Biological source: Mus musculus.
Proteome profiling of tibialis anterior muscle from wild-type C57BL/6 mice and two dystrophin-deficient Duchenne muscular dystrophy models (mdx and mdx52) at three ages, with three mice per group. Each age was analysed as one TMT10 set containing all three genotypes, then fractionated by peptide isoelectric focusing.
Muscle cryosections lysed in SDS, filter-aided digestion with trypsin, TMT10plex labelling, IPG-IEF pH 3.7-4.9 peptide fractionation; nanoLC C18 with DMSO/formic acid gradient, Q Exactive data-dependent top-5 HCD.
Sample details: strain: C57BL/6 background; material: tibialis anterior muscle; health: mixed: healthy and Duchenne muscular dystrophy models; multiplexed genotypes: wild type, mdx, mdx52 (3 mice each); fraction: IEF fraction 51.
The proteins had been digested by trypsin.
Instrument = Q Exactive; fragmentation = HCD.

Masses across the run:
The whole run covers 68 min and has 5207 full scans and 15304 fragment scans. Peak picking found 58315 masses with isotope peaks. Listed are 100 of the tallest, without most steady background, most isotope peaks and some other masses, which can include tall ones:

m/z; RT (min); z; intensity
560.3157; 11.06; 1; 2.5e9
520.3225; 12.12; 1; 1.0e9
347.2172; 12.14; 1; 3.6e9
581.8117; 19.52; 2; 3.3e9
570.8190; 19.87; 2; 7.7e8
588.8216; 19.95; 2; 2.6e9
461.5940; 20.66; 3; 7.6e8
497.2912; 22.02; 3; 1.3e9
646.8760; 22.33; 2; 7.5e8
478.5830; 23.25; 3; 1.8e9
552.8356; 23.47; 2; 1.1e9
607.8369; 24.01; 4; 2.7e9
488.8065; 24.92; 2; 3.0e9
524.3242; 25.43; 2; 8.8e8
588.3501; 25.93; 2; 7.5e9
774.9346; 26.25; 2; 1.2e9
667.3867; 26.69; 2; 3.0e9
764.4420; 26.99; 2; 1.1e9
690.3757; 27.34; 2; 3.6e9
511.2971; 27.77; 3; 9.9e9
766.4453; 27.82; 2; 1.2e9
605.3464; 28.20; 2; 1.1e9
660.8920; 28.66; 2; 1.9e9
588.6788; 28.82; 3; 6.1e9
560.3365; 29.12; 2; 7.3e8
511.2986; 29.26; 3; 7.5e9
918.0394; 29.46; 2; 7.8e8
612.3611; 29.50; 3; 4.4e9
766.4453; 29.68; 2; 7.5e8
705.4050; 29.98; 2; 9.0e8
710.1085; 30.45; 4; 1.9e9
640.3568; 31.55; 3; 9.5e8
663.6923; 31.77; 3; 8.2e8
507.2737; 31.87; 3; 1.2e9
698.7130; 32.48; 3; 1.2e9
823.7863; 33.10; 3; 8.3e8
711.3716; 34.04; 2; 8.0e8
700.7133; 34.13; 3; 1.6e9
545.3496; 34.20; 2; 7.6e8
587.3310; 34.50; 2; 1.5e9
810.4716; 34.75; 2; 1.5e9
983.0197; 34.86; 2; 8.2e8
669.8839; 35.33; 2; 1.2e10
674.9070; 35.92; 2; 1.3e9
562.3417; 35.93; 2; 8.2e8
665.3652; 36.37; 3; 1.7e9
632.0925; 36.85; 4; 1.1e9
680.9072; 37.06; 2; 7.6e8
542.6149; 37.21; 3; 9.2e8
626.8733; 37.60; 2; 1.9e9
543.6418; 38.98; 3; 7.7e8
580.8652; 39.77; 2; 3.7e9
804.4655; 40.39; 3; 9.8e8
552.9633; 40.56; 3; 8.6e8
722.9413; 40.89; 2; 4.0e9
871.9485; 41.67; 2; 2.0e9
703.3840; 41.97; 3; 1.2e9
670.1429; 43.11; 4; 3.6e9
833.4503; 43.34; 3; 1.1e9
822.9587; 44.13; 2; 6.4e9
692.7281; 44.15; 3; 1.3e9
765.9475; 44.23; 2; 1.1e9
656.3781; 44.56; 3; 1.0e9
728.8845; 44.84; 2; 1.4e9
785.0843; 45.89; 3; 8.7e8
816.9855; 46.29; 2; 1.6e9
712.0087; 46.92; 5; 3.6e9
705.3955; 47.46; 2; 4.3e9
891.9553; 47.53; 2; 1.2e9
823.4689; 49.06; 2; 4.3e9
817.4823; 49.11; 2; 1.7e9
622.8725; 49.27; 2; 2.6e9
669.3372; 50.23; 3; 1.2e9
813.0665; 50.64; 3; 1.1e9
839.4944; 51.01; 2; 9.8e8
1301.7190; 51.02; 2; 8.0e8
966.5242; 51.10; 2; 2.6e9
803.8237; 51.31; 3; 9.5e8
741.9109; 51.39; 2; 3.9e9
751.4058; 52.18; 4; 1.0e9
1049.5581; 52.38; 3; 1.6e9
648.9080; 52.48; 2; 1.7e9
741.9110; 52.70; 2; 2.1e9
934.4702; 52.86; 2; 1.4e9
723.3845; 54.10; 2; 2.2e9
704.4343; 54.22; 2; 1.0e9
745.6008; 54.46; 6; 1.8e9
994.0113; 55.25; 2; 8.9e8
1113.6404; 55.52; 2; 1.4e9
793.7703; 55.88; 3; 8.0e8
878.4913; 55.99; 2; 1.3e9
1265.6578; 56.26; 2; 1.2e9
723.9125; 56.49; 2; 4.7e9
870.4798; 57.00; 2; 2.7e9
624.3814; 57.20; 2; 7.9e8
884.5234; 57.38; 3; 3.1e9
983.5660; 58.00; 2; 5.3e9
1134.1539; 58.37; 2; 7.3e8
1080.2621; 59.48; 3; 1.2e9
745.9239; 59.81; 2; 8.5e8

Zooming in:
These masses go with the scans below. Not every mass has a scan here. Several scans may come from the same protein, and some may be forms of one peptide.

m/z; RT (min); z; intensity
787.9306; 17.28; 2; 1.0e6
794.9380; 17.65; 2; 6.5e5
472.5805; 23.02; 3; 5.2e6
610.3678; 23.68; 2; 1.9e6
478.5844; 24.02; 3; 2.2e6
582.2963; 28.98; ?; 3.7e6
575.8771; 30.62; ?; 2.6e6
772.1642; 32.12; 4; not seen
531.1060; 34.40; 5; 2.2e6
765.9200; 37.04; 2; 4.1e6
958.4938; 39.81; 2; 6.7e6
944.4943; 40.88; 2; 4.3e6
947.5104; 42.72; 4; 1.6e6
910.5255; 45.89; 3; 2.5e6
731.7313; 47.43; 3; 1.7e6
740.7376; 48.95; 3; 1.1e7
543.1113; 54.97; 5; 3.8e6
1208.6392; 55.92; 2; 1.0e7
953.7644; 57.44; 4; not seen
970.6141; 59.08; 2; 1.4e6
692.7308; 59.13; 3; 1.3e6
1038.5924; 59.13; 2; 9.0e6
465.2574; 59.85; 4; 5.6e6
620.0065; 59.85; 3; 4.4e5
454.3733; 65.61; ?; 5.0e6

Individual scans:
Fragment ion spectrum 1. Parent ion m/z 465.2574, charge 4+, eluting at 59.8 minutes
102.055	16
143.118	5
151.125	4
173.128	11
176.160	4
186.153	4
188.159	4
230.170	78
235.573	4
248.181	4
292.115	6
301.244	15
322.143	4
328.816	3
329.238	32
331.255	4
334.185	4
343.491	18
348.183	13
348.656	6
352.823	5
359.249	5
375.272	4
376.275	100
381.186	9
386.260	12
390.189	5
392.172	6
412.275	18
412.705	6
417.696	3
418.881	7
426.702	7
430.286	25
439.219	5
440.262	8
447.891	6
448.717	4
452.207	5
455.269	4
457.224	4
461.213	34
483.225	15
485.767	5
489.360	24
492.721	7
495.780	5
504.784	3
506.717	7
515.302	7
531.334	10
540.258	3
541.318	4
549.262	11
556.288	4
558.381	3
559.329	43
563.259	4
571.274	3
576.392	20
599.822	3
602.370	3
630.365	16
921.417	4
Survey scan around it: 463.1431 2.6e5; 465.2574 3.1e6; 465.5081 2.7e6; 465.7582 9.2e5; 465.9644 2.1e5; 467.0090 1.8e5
Top hit: (+229.16)-VTEAVEC(+57.02)LLSLK(+229.16) + a calcium ion in place of two protons (+37.947 Da) (site open)
Confidence: probable
Alternatives: none
Peak identities: 376.275: y(1), 489.360: y(2), 576.392: y(3), 329.238: b(1), 430.286: b(2), 559.329: b(3), 630.365: b(4), 359.249: y(1)-NH3, 558.381: y(3)-H2O, 556.288: y(7)-H2O++, 412.275: b(2)-H2O, 541.318: b(3)-H2O, 301.244: a(1), 531.334: a(3), 602.370: a(4), 102.055: immonium E, 230.170: cleaved tag

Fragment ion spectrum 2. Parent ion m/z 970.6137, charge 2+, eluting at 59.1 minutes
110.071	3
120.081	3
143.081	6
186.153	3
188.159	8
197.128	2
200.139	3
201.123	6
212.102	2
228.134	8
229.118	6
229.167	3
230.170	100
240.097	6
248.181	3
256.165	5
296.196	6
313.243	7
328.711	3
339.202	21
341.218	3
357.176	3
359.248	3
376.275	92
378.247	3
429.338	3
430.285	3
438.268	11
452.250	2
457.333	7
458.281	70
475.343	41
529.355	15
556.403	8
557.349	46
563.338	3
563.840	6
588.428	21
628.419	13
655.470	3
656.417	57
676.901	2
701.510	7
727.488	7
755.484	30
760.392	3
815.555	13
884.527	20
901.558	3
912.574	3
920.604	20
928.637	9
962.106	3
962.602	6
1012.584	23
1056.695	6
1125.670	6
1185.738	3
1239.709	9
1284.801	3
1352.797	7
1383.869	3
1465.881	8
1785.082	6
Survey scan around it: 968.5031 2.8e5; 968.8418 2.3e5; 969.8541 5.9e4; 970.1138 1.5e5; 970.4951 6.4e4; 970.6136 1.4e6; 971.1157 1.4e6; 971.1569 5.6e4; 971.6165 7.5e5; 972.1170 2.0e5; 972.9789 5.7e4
Top hit: (+229.16)-K(+100.02)VVVEQLNLLVK(+229.16)
Confidence: probable
Alternatives: none
Peak identities: 376.275: y(1), 475.343: y(2), 588.428: y(3), 701.510: y(4), 815.555: y(5), 928.637: y(6), 1056.695: y(7), 1185.738: y(8), 1284.801: y(9), 1383.869: y(10), 458.281: b(1), 557.349: b(2), 656.417: b(3), 755.484: b(4), 884.527: b(5), 1012.584: b(6), 1125.670: b(7), 563.338: b(7)++, 1239.709: b(8), 1352.797: b(9), 676.901: b(9)++, 1465.881: b(10), 359.248: y(1)-NH3, 457.333: y(2)-H2O, 430.285: a(1), 529.355: a(2), 628.419: a(3), 727.488: a(4), 962.106: prec-NH3++, 200.139: int. LN-CO, 201.123: int. VE-CO, 228.134: int. LN, 229.118: int. VE, 341.218: int. LNL, 357.176: int. VEQ, 230.170: cleaved tag, 962.602: prec-NH3++ iso1

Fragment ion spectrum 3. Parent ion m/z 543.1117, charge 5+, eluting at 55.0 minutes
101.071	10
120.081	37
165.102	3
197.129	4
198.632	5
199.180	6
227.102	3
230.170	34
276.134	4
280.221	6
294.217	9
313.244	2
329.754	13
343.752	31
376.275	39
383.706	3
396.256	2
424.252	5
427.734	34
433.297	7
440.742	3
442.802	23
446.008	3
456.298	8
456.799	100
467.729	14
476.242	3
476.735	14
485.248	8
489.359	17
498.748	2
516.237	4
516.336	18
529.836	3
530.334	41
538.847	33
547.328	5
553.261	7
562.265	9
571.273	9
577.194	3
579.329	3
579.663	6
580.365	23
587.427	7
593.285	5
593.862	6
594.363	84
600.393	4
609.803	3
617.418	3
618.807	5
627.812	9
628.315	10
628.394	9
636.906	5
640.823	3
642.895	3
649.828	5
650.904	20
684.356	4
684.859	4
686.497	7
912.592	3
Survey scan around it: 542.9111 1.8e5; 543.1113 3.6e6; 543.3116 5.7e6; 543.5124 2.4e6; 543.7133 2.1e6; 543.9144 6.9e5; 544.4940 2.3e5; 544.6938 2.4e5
Top hit: (+229.16)-K(+229.16)VPEFQLLIGDDATAQLK(+229.16) and a calcium ion in place of two protons (+37.947 Da), position not fixed by the fragments
Confidence: probable
Alternatives: none
Peak identities: 376.275: y(1), 489.359: y(2), 617.418: y(3), 593.285: y(9)++, 649.828: y(10)++, 587.427: b(1), 294.217: b(1)++, 686.497: b(2), 343.752: b(2)++, 912.592: b(4), 456.799: b(4)++, 530.334: b(5)++, 594.363: b(6)++, 650.904: b(7)++, 600.393: y(3)-NH3, 498.748: y(7)-NH3++, 640.823: y(10)-H2O++, 197.129: int. VP, 227.102: int. PE, 276.134: int. FQ, 101.071: immonium Q, 120.081: immonium F, 230.170: cleaved tag

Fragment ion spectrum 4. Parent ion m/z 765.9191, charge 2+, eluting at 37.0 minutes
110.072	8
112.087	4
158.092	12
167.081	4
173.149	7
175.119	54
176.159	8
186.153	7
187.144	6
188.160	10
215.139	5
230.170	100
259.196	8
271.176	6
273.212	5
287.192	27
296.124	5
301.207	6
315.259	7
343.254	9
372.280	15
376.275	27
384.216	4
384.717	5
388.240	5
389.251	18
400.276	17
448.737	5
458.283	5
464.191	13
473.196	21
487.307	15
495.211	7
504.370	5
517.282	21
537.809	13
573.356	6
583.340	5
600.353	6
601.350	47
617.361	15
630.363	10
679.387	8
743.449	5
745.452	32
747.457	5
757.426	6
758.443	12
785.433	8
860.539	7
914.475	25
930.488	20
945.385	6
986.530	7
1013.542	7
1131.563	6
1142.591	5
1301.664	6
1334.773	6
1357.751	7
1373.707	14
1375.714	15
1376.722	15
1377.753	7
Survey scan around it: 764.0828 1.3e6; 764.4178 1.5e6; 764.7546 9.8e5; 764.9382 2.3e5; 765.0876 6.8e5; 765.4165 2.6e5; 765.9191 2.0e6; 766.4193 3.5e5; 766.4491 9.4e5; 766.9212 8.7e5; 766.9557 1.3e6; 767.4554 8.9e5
Top hit: (+229.16)-GLSNPSEVETLR
Confidence: secure
Alternatives: none
Peak identities: 175.119: y(1), 389.251: y(3), 617.361: y(5), 930.488: y(8), 1131.563: y(10), 287.192: b(1), 400.276: b(2), 487.307: b(3), 601.350: b(4), 785.433: b(6), 914.475: b(7), 1013.542: b(8), 1142.591: b(9), 158.092: y(1)-NH3, 271.176: y(2)-NH3, 583.340: b(4)-H2O, 259.196: a(1), 372.280: a(2), 573.356: a(4), 112.087: immonium R-NH3, 230.170: cleaved tag

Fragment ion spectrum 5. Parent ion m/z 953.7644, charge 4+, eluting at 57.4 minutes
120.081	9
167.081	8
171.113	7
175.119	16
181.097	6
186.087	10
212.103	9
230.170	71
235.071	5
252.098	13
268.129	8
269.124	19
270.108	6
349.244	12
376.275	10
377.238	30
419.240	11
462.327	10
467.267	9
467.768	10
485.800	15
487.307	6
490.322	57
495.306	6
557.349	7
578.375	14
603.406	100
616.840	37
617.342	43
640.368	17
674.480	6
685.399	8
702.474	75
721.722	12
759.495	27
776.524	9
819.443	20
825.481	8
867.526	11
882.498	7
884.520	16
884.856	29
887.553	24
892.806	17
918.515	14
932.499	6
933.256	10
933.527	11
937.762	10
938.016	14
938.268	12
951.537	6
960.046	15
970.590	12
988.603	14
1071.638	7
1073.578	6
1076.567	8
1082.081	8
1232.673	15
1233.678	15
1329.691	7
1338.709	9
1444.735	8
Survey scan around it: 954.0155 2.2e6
Top hit: (+229.16)-FLLVGQTM(+15.99)PTSLDEDLTK(+229.16)DGIEALSSRPFR isolated at M+1
Confidence: probable
Alternatives: none
Peak identities: 175.119: y(1), 419.240: y(3), 933.527: y(8), 467.267: y(8)++, 616.840: y(11)++, 960.046: y(15)++, 640.368: y(15)+++, 1082.081: y(17)++, 721.722: y(17)+++, 1338.709: y(22)++, 892.806: y(22)+++, 377.238: b(1), 490.322: b(2), 603.406: b(3), 702.474: b(4), 759.495: b(5), 887.553: b(6), 988.603: b(7), 1329.691: y(12)-H2O, 951.537: y(15)-NH3++, 1073.578: y(17)-NH3++, 970.590: b(7)-H2O, 1071.638: b(8)-CH4SO, 349.244: a(1), 462.327: a(2), 674.480: a(4), 171.113: int. GI, 186.087: int. GQ, 120.081: immonium F, 230.170: cleaved tag, 467.768: y(8)++ iso1, 617.342: y(11)++ iso1

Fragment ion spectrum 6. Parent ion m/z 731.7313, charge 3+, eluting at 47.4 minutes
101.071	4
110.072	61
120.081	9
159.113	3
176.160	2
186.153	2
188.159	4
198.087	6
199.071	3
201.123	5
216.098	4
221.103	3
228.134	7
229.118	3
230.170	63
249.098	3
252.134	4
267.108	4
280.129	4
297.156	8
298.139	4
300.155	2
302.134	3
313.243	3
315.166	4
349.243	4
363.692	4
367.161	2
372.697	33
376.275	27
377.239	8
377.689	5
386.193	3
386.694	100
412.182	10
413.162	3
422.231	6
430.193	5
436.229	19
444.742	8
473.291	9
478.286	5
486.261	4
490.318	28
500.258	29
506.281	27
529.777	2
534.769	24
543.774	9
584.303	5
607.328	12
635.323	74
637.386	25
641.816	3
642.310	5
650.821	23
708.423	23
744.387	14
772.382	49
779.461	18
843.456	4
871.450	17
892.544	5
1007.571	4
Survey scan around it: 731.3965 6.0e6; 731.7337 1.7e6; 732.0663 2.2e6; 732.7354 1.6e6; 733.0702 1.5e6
Top hit: (+229.16)-FEEHVQSVDIAAFNK(+229.16) isolated at M+1
Confidence: probable
Alternatives: none
Peak identities: 376.275: y(1), 490.318: y(2), 637.386: y(3), 708.423: y(4), 779.461: y(5), 892.544: y(6), 1007.571: y(7), 377.239: b(1), 506.281: b(2), 635.323: b(3), 772.382: b(4), 386.694: b(4)++, 871.450: b(5), 436.229: b(5)++, 500.258: b(6)++, 543.774: b(7)++, 650.821: b(9)++, 473.291: y(2)-NH3, 377.689: b(4)-H2O++, 534.769: b(7)-H2O++, 584.303: b(8)-H2O++, 641.816: b(9)-H2O++, 642.310: b(9)-NH3++, 349.243: a(1), 478.286: a(2), 607.328: a(3), 744.387: a(4), 843.456: a(5), 198.087: int. QS-H2O, 201.123: int. DI-CO, 216.098: int. QS, 228.134: int. VQ, 229.118: int. DI, 249.098: int. EH-H2O, 267.108: int. EH, 297.156: int. VQS-H2O, 300.155: int. DIA, 302.134: int. SVD, 315.166: int. VQS, 430.193: int. QSVD, 101.071: immonium Q, 110.072: immonium H, 120.081: immonium F, 230.170: cleaved tag

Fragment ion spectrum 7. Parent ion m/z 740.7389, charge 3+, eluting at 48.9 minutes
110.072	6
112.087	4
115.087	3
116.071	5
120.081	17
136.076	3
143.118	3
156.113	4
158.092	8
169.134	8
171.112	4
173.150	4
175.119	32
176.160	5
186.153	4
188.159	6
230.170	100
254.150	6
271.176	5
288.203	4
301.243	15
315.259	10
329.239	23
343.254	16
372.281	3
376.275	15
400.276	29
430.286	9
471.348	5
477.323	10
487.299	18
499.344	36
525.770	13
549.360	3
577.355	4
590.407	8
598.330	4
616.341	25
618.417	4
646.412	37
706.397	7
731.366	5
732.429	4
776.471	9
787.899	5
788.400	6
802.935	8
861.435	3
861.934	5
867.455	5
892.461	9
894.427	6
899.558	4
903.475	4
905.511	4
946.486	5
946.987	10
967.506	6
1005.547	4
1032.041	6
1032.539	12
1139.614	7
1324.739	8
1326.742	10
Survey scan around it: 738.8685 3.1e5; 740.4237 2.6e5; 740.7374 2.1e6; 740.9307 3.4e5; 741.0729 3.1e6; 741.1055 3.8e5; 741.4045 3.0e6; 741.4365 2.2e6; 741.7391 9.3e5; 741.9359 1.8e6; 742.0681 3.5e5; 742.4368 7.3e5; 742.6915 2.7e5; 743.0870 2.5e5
Top hit: (+229.16)-VAVFPVGVGDRYDEAQLR
Confidence: secure
Alternatives: none
Peak identities: 175.119: y(1), 288.203: y(2), 487.299: y(4), 616.341: y(5), 731.366: y(6), 894.427: y(7), 525.770: y(8)++, 787.899: y(14)++, 861.435: y(15)++, 946.486: y(17)++, 329.239: b(1), 400.276: b(2), 499.344: b(3), 646.412: b(4), 899.558: b(7), 802.935: b(13)++, 867.455: b(14)++, 158.092: y(1)-NH3, 271.176: y(2)-NH3, 598.330: y(5)-H2O, 301.243: a(1), 372.281: a(2), 471.348: a(3), 618.417: a(4), 143.118: int. AV-CO, 171.112: int. AV, 254.150: int. PVG, 112.087: immonium R-NH3, 120.081: immonium F, 136.076: immonium Y, 230.170: cleaved tag, 788.400: y(14)++ iso1, 861.934: y(15)++ iso1, 946.987: y(17)++ iso1

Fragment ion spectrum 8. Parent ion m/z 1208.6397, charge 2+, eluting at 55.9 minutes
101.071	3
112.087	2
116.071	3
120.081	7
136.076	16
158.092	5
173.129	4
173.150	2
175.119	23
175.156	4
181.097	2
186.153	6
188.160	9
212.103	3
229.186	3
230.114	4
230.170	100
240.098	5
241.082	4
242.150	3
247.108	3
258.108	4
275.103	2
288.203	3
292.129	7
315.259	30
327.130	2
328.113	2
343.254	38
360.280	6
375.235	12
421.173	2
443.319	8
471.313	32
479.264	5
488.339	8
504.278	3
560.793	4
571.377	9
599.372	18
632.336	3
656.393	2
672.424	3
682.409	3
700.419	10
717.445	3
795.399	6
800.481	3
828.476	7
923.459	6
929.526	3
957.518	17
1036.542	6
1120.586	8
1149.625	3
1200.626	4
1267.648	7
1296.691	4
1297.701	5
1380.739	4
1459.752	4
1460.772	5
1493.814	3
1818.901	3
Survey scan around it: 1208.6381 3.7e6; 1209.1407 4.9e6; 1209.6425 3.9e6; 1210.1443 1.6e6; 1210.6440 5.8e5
Top hit: (+229.16)-LQQTQEYFIIQYQESLR
Confidence: secure
Alternatives: none
Peak identities: 175.119: y(1), 288.203: y(2), 375.235: y(3), 504.278: y(4), 632.336: y(5), 795.399: y(6), 923.459: y(7), 1036.542: y(8), 1149.625: y(9), 1296.691: y(10), 1459.752: y(11), 343.254: b(1), 471.313: b(2), 599.372: b(3), 700.419: b(4), 828.476: b(5), 957.518: b(6), 1120.586: b(7), 1267.648: b(8), 1380.739: b(9), 1493.814: b(10), 158.092: y(1)-NH3, 682.409: b(4)-H2O, 315.259: a(1), 443.319: a(2), 571.377: a(3), 672.424: a(4), 800.481: a(5), 929.526: a(6), 212.103: int. QT-H2O, 230.114: int. QT, 240.098: int. QE-H2O, 242.150: int. IQ, 258.108: int. QE, 292.129: int. QY, 421.173: int. QEY, 101.071: immonium Q, 112.087: immonium R-NH3, 120.081: immonium F, 136.076: immonium Y, 230.170: cleaved tag, 1297.701: y(10) iso1

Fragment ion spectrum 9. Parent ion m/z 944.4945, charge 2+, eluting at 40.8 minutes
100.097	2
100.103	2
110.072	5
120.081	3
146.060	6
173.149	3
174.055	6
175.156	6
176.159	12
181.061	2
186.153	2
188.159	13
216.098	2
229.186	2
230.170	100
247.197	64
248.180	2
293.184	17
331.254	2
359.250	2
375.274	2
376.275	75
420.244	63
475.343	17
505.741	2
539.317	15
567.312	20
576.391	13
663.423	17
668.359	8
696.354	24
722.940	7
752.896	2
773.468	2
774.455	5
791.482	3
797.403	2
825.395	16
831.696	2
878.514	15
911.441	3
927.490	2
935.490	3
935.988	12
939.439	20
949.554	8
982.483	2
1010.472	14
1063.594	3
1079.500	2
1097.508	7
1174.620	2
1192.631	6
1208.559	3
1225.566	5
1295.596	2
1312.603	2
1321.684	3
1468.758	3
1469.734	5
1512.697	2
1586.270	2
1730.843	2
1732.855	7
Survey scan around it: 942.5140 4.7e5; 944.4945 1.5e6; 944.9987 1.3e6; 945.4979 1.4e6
Top hit: (+229.16)-W(+3.99)FEENASQSTVK(+229.16)
Confidence: probable
Alternatives: none
Peak identities: 376.275: y(1), 475.343: y(2), 576.391: y(3), 663.423: y(4), 791.482: y(5), 878.514: y(6), 949.554: y(7), 1063.594: y(8), 1192.631: y(9), 1321.684: y(10), 1468.758: y(11), 420.244: b(1), 567.312: b(2), 696.354: b(3), 825.395: b(4), 939.439: b(5), 1010.472: b(6), 1097.508: b(7), 1225.566: b(8), 1312.603: b(9), 359.250: y(1)-NH3, 773.468: y(5)-H2O, 774.455: y(5)-NH3, 1174.620: y(9)-H2O, 1079.500: b(7)-H2O, 539.317: a(2), 668.359: a(3), 797.403: a(4), 911.441: a(5), 982.483: a(6), 935.490: prec-H2O++, 935.988: prec-NH3++, 216.098: int. SQ, 120.081: immonium F, 230.170: cleaved tag

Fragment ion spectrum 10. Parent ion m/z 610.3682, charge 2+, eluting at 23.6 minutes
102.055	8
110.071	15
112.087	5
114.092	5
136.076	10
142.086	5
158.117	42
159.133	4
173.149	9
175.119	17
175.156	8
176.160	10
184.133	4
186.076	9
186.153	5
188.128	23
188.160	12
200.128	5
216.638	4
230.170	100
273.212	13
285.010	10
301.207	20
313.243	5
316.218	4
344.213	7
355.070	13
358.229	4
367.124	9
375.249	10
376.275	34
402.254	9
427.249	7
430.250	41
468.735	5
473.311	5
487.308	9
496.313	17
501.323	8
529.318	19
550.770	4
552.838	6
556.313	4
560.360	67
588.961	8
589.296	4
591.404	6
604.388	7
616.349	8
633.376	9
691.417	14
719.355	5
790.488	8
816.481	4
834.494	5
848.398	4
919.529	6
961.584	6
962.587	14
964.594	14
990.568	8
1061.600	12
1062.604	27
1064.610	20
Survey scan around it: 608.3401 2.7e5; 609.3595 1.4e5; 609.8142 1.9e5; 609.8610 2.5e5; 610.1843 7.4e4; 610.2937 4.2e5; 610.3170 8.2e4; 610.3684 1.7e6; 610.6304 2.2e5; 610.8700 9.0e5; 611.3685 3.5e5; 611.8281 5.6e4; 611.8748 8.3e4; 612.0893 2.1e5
Top hit: no confident match

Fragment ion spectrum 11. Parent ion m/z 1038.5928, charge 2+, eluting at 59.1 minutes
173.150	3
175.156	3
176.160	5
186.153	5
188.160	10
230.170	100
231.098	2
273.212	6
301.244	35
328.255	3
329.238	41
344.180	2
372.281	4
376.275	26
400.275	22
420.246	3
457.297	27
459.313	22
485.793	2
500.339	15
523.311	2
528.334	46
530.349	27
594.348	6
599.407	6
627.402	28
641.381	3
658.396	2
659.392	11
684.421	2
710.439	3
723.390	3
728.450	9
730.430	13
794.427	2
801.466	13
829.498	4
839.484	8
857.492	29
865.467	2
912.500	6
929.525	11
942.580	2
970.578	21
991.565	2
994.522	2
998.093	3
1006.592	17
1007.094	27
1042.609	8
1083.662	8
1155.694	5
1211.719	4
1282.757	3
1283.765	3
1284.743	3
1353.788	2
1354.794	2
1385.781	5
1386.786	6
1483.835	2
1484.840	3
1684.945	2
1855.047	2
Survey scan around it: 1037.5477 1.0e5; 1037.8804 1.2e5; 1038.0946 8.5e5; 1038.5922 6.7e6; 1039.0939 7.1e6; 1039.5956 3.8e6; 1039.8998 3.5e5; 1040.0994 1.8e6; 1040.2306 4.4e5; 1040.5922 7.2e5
Top hit: (+229.16)-VAGAVTELIQAAEAM(+15.99)K(+229.16)
Confidence: secure
Alternatives: none
Peak identities: 376.275: y(1), 523.311: y(2), 594.348: y(3), 723.390: y(4), 794.427: y(5), 865.467: y(6), 329.238: b(1), 400.275: b(2), 457.297: b(3), 528.334: b(4), 627.402: b(5), 728.450: b(6), 857.492: b(7), 970.578: b(8), 1083.662: b(9), 1211.719: b(10), 1282.757: b(11), 1353.788: b(12), 459.313: y(2)-CH4SO, 530.349: y(3)-CH4SO, 659.392: y(4)-CH4SO, 730.430: y(5)-CH4SO, 801.466: y(6)-CH4SO, 929.525: y(7)-CH4SO, 1042.609: y(8)-CH4SO, 1155.694: y(9)-CH4SO, 1284.743: y(10)-CH4SO, 1385.781: y(11)-CH4SO, 710.439: b(6)-H2O, 839.484: b(7)-H2O, 301.244: a(1), 372.281: a(2), 500.339: a(4), 599.407: a(5), 829.498: a(7), 942.580: a(8), 1006.592: prec-CH4SO++, 231.098: int. TE, 344.180: int. TEL, 230.170: cleaved tag, 1007.094: prec-CH4SO++ iso1, 1283.765: b(11) iso1, 1354.794: b(12) iso1, 1386.786: y(11)-CH4SO iso1

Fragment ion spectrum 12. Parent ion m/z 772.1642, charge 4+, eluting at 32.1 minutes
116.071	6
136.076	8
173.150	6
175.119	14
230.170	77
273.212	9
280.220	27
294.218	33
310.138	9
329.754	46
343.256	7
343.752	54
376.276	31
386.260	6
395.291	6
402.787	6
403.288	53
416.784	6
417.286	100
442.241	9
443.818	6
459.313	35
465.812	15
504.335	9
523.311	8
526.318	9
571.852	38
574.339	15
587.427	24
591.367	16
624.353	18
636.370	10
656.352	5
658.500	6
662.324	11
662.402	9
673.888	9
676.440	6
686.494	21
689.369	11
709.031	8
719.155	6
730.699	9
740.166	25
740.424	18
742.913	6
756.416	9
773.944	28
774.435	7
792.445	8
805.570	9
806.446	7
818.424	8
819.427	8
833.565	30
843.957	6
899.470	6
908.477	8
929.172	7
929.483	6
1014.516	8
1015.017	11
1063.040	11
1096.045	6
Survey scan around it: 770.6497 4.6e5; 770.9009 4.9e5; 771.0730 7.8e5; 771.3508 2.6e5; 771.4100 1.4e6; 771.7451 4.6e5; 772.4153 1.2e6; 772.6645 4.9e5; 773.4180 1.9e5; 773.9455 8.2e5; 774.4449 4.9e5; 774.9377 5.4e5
Top hit: (+229.16)-K(+229.16)VFPPDEM(+15.99)EQVSNK(+229.16)DDM(+15.99)K(+229.16)
Confidence: secure
Alternatives: none
Peak identities: 376.276: y(1), 523.311: y(2), 656.352: y(7)++, 587.427: b(1), 294.218: b(1)++, 686.494: b(2), 343.752: b(2)++, 833.565: b(3), 417.286: b(3)++, 465.812: b(4)++, 571.852: b(6)++, 636.370: b(7)++, 459.313: y(2)-CH4SO, 574.339: y(3)-CH4SO, 689.369: y(4)-CH4SO, 624.353: y(7)-CH4SO++, 658.500: a(2), 805.570: a(3), 310.138: int. PPD, 230.170: cleaved tag

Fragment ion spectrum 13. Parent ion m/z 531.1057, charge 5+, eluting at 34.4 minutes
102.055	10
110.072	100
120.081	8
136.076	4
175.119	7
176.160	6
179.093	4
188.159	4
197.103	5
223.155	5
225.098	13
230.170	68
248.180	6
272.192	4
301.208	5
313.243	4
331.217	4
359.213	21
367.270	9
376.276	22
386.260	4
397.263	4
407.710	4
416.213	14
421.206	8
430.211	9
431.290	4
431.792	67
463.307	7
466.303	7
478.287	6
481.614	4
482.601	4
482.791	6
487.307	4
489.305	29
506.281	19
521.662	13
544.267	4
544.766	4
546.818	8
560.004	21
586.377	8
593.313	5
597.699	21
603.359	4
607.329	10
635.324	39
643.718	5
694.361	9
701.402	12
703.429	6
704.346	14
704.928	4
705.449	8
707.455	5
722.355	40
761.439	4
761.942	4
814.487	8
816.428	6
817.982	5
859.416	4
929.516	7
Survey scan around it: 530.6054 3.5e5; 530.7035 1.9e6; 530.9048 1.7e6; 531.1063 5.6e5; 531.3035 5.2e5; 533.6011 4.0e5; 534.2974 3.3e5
Top hit: (+229.16)-EFESHLDK(+229.16)LDN(+0.98)EK(+229.16)K(+229.16) isolated at M+2
Confidence: probable
Alternatives: none
Peak identities: 376.276: y(1), 367.270: y(2)++, 431.792: y(3)++, 489.305: y(4)++, 546.818: y(5)++, 603.359: y(6)++, 521.662: y(7)+++, 560.004: y(8)+++, 597.699: y(9)+++, 359.213: b(1), 506.281: b(2), 635.324: b(3), 722.355: b(4), 859.416: b(5), 430.211: b(5)++, 544.267: b(7)++, 704.346: b(4)-H2O, 421.206: b(5)-H2O++, 331.217: a(1), 478.287: a(2), 607.329: a(3), 694.361: a(4), 197.103: int. SH-CO, 225.098: int. SH, 487.307: int. EK(+229.16), 586.377: int. LDK(+229.16), 701.402: int. DK(+229.16)LD, 102.055: immonium E, 110.072: immonium H, 120.081: immonium F, 230.170: cleaved tag, 544.766: b(7)++ iso1

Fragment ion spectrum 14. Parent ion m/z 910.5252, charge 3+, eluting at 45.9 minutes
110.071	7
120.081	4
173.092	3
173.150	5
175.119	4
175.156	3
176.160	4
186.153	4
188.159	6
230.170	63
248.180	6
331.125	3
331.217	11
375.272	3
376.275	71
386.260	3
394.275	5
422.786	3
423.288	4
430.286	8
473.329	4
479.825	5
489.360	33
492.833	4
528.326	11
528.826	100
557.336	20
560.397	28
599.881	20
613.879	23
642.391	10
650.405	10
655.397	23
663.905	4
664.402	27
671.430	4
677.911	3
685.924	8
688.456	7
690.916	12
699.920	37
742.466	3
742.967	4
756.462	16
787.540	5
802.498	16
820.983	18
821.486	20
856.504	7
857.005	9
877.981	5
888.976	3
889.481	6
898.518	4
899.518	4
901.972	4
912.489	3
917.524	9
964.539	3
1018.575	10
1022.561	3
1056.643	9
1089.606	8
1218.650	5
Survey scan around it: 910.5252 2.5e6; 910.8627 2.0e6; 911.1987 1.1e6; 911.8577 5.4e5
Top hit: (+229.16)-TVK(+229.16)GPDGLTALEATDNQAIK(+229.16)
Confidence: secure
Alternatives: none
Peak identities: 376.275: y(1), 489.360: y(2), 560.397: y(3), 688.456: y(4), 802.498: y(5), 917.524: y(6), 1018.575: y(7), 1089.606: y(8), 1218.650: y(9), 331.217: b(1), 430.286: b(2), 787.540: b(3), 394.275: b(3)++, 422.786: b(4)++, 1056.643: b(6), 528.826: b(6)++, 557.336: b(7)++, 613.879: b(8)++, 664.402: b(9)++, 699.920: b(10)++, 756.462: b(11)++, 820.983: b(12)++, 856.504: b(13)++, 964.539: b(15)++, 671.430: y(4)-NH3, 899.518: y(6)-H2O, 655.397: b(9)-H2O++, 690.916: b(10)-H2O++, 898.518: b(14)-NH3++, 173.092: int. TA, 331.125: int. TDN, 230.170: cleaved tag, 423.288: b(4)++ iso1, 821.486: b(12)++ iso1, 857.005: b(13)++ iso1

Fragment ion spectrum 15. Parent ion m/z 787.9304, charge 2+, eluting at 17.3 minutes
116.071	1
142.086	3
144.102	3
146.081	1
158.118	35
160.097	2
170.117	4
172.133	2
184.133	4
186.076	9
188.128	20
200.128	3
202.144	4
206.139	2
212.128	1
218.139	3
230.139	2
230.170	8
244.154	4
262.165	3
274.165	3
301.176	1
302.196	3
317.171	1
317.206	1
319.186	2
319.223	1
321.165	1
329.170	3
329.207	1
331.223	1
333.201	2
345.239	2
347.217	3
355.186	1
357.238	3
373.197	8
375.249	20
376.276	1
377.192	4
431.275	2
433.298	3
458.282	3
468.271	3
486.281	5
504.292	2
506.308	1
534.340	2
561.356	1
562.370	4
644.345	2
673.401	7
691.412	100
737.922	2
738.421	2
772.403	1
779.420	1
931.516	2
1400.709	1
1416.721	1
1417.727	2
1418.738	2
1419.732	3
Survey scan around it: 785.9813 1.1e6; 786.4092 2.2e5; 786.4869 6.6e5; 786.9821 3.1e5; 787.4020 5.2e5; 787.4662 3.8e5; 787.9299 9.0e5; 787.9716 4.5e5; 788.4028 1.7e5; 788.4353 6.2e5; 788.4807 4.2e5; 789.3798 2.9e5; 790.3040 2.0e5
Top hit: (+229.16)-K(+100.02)GEGAQNQGK(+229.16)
Confidence: uncertain
Alternatives: none
Peak identities: 376.276: y(1), 433.298: y(2), 561.356: y(3), 931.516: y(7), 458.282: b(1), 644.345: b(3), 772.403: b(5), 779.420: prec-NH3++, 230.170: cleaved tag

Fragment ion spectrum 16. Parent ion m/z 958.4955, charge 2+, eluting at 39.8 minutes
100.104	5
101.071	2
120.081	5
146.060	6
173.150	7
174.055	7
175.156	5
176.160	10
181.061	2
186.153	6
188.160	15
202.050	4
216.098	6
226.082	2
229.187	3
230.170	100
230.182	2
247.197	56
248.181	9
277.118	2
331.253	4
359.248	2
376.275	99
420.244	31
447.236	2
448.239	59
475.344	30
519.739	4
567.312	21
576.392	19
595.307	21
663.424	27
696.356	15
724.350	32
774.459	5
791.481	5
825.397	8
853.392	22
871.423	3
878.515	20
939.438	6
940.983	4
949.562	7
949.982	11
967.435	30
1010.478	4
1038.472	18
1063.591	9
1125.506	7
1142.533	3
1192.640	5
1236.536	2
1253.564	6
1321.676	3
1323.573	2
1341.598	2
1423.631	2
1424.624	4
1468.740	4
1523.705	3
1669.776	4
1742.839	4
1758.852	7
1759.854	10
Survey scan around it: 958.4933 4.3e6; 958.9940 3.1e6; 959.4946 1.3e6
Against scan 9, this peptide measures about 28.00 Da heavier. Recurring here: that scan's y(3), y(4), y(5), y(6), y(8), y(9), y(10) and y(11). Moved by the same mass: that scan's b(1) to 448.239, b(2) to 595.307, b(3) to 724.350, b(4) to 853.392, b(5) to 967.435.
Top hit: (+229.16)-W(+31.99)FEENASQSTVK(+229.16)
Confidence: probable
Alternatives: none
Peak identities: 376.275: y(1), 475.344: y(2), 576.392: y(3), 663.424: y(4), 791.481: y(5), 878.515: y(6), 1063.591: y(8), 1192.640: y(9), 1321.676: y(10), 1468.740: y(11), 448.239: b(1), 595.307: b(2), 724.350: b(3), 853.392: b(4), 967.435: b(5), 1038.472: b(6), 1125.506: b(7), 1253.564: b(8), 359.248: y(1)-NH3, 774.459: y(5)-NH3, 1236.536: b(8)-NH3, 1323.573: b(9)-NH3, 1423.631: b(10)-H2O, 1424.624: b(10)-NH3, 420.244: a(1), 567.312: a(2), 696.356: a(3), 825.397: a(4), 939.438: a(5), 1010.478: a(6), 949.982: prec-NH3++, 216.098: int. SQ, 277.118: int. FE, 101.071: immonium Q, 120.081: immonium F, 230.170: cleaved tag

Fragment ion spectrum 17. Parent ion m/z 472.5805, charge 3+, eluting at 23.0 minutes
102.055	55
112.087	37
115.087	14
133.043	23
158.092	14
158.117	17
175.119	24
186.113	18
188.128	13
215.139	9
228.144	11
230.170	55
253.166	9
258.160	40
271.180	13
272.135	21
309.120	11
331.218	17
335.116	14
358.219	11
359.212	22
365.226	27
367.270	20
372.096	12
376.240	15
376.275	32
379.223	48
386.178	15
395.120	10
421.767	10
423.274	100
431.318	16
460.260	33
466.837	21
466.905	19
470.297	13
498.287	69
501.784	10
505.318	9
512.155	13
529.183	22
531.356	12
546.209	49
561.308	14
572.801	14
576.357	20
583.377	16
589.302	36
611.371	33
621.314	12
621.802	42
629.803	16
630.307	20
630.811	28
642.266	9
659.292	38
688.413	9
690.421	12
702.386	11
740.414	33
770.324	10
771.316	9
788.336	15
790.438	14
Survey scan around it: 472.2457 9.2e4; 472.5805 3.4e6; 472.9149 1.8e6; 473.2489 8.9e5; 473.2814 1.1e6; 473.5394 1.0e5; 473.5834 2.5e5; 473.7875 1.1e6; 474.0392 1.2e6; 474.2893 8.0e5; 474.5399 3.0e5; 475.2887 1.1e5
Top hit: (+229.16)-ERLELC(+57.02)D(-18.01)NR
Confidence: probable
Alternatives: none
Peak identities: 175.119: y(1), 386.178: y(3), 546.209: y(4), 659.292: y(5), 788.336: y(6), 359.212: b(1), 258.160: b(2)++, 379.223: b(4)++, 621.314: b(8)++, 158.092: y(1)-NH3, 272.135: y(2)-NH3, 529.183: y(4)-NH3, 642.266: y(5)-NH3, 770.324: y(6)-H2O, 498.287: b(2)-NH3, 611.371: b(3)-NH3, 740.414: b(4)-NH3, 331.218: a(1), 466.905: prec-NH3+++, 372.096: int. C(+57.02)D(-18.01)N, 102.055: immonium E, 112.087: immonium R-NH3, 133.043: immonium C(cam), 230.170: cleaved tag

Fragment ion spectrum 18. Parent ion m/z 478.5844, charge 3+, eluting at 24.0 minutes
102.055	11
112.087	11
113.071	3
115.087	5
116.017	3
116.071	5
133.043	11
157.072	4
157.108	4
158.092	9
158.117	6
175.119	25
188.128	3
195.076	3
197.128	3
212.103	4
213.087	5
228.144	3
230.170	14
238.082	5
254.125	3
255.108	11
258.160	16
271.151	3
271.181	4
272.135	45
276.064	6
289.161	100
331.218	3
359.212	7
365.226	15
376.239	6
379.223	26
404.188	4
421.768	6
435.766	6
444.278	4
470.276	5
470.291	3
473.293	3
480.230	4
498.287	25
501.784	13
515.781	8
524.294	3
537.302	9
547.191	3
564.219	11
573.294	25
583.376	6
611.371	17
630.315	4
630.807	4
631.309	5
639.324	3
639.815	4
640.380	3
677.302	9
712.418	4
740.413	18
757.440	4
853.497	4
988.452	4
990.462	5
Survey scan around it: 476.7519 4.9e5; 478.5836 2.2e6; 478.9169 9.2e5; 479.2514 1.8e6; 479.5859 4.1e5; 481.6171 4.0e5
Against scan 17, the neutral mass is about 18.01 Da heavier. Recurring here: scan 17's b(1), b(2)++, b(4)++ and y(1). Moved by the same mass, divided by the ion's charge: that scan's b(8)++ to 630.315, y(3) to 404.188, y(4) to 564.219, y(5) to 677.302.
Top hit: (+229.16)-ERLELC(+57.02)DNR
Confidence: secure
Alternatives: none
Peak identities: 175.119: y(1), 289.161: y(2), 404.188: y(3), 564.219: y(4), 677.302: y(5), 359.212: b(1), 258.160: b(2)++, 757.440: b(4), 379.223: b(4)++, 435.766: b(5)++, 515.781: b(6)++, 573.294: b(7)++, 630.315: b(8)++, 157.108: y(1)-H2O, 158.092: y(1)-NH3, 271.151: y(2)-H2O, 272.135: y(2)-NH3, 547.191: y(4)-NH3, 498.287: b(2)-NH3, 611.371: b(3)-NH3, 740.413: b(4)-NH3, 853.497: b(5)-NH3, 331.218: a(1), 276.064: int. C(+57.02)D, 102.055: immonium E, 112.087: immonium R-NH3, 133.043: immonium C(cam), 230.170: cleaved tag

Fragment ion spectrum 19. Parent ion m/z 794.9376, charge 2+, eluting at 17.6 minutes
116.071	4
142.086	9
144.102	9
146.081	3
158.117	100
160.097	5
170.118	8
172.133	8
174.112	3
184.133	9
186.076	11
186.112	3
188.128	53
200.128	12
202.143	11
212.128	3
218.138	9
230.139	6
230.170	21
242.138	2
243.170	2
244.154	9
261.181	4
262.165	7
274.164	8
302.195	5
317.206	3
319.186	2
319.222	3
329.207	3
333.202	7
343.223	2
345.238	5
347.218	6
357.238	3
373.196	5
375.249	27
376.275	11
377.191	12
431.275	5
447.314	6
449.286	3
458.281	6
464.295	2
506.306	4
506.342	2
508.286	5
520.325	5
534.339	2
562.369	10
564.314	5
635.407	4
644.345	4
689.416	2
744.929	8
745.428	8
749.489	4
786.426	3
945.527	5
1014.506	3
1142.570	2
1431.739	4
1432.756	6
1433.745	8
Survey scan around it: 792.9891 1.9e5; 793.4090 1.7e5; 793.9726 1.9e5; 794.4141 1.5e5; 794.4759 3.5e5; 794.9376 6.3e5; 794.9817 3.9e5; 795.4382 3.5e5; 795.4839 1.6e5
Top hit: (+229.16)-K(+100.02)GEGAQNQAK(+229.16)
Confidence: uncertain
Alternatives: none
Peak identities: 376.275: y(1), 447.314: y(2), 689.416: y(4), 945.527: y(7), 458.281: b(1), 644.345: b(3), 1014.506: b(7), 1142.570: b(8), 786.426: prec-NH3++, 230.170: cleaved tag

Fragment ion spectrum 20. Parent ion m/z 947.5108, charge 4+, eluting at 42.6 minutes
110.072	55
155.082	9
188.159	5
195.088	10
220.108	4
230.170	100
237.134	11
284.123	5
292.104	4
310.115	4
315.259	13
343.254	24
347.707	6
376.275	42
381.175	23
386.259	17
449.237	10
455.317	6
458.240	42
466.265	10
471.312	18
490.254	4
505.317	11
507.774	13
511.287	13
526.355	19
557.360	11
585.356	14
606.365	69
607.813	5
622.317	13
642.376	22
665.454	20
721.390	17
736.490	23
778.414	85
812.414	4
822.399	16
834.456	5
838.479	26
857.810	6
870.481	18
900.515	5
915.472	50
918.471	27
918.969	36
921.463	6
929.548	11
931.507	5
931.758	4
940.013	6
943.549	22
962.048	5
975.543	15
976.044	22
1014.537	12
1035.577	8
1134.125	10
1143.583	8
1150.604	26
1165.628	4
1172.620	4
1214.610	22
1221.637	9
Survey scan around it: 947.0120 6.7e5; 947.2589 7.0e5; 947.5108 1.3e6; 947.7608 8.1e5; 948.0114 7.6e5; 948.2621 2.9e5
Top hit: (+229.16)-LQNGPM(+15.99)NVDAPK(+229.16)PLPPGELQAEVHGDTEK(+229.16) isolated at M+2
Confidence: probable
Alternatives: none
Peak identities: 376.275: y(1), 505.317: y(2), 606.365: y(3), 721.390: y(4), 778.414: y(5), 915.472: y(6), 458.240: y(6)++, 1014.537: y(7), 507.774: y(7)++, 1143.583: y(8), 607.813: y(9)++, 918.471: y(15)++, 857.810: y(20)+++, 343.254: b(1), 471.312: b(2), 585.356: b(3), 642.376: b(4), 1214.610: b(9), 870.481: b(12)++, 975.543: b(14)++, 1165.628: b(18)++, 449.237: y(6)-H2O++, 812.414: y(13)-H2O++, 1035.577: b(8)-CH4SO, 1150.604: b(9)-CH4SO, 1221.637: b(10)-CH4SO, 315.259: a(1), 557.360: a(3), 155.082: int. GP, 195.088: int. HG, 237.134: int. VH, 284.123: int. DAP, 310.115: int. HGD, 381.175: int. PPGE, 455.317: int. PK(+229.16), 526.355: int. APK(+229.16), 622.317: int. PPGELQ, 665.454: int. PK(+229.16)PL, 110.072: immonium H, 230.170: cleaved tag, 918.969: y(15)++ iso1, 976.044: b(14)++ iso1

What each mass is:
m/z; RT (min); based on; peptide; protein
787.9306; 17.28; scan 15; (+229.16)-K(+100.02)GEGAQNQGK(+229.16) (only a guess); Rrbp1, if the peptide is right
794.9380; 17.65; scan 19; (+229.16)-K(+100.02)GEGAQNQAK(+229.16) (only a guess); Rrbp1, if the peptide is right
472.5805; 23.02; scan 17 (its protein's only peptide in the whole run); (+229.16)-ERLELC(+57.02)D(-18.01)NR; Uqcrh (rests on one peptide)
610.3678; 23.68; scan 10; unknown; -
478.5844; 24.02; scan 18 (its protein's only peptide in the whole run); (+229.16)-ERLELC(+57.02)DNR; Uqcrh (rests on one peptide)
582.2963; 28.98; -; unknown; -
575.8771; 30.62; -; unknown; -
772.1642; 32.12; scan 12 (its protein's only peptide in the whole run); (+229.16)-K(+229.16)VFPPDEM(+15.99)EQVSNK(+229.16)DDM(+15.99)K(+229.16); Mtch1 (rests on one peptide)
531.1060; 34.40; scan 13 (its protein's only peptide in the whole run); (+229.16)-EFESHLDK(+229.16)LDN(+0.98)EK(+229.16)K(+229.16) isolated at M+2; Smyd2 (rests on one peptide)
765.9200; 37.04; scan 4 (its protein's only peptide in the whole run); (+229.16)-GLSNPSEVETLR; Rxrg (rests on one peptide)
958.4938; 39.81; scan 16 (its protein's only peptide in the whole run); (+229.16)-W(+31.99)FEENASQSTVK(+229.16); Ilf2 (rests on one peptide)
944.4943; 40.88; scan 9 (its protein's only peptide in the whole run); (+229.16)-W(+3.99)FEENASQSTVK(+229.16); Ilf2 (rests on one peptide)
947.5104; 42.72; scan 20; (+229.16)-LQNGPM(+15.99)NVDAPK(+229.16)PLPPGELQAEVHGDTEK(+229.16) isolated at M+2; Golga4
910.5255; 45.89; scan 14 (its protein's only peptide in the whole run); (+229.16)-TVK(+229.16)GPDGLTALEATDNQAIK(+229.16); Mtpn (rests on one peptide)
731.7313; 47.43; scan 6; (+229.16)-FEEHVQSVDIAAFNK(+229.16) isolated at M+1; -
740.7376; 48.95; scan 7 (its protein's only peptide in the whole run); (+229.16)-VAVFPVGVGDRYDEAQLR; Vwf (rests on one peptide)
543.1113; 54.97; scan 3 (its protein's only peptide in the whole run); (+229.16)-K(+229.16)VPEFQLLIGDDATAQLK(+229.16) and a calcium ion in place of two protons (+37.947 Da), position not fixed by the fragments; Mpi (rests on one peptide)
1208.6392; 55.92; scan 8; (+229.16)-LQQTQEYFIIQYQESLR; Stat5a (or a close relative)
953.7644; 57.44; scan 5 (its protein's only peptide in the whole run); (+229.16)-FLLVGQTM(+15.99)PTSLDEDLTK(+229.16)DGIEALSSRPFR isolated at M+1; Usp24 (rests on one peptide)
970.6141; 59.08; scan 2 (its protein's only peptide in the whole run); (+229.16)-K(+100.02)VVVEQLNLLVK(+229.16); Mpi (rests on one peptide)
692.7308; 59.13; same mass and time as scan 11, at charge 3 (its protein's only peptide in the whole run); (+229.16)-VAGAVTELIQAAEAM(+15.99)K(+229.16); Tln2 (rests on one peptide)
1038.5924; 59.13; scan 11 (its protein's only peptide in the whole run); (+229.16)-VAGAVTELIQAAEAM(+15.99)K(+229.16); Tln2 (rests on one peptide)
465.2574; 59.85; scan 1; (+229.16)-VTEAVEC(+57.02)LLSLK(+229.16) + a calcium ion in place of two protons (+37.947 Da) (site open); Eprs1
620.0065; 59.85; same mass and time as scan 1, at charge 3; (+229.16)-VTEAVEC(+57.02)LLSLK(+229.16) and a calcium ion in place of two protons (+37.947 Da), position not fixed by the fragments; Eprs1
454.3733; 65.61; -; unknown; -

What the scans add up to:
- Scans 2 and 3: 2 peptides of Mannose-6-phosphate isomerase (Mpi, Q924M7). These scans cover residues 163-180 and 207-218 of its 423 residues.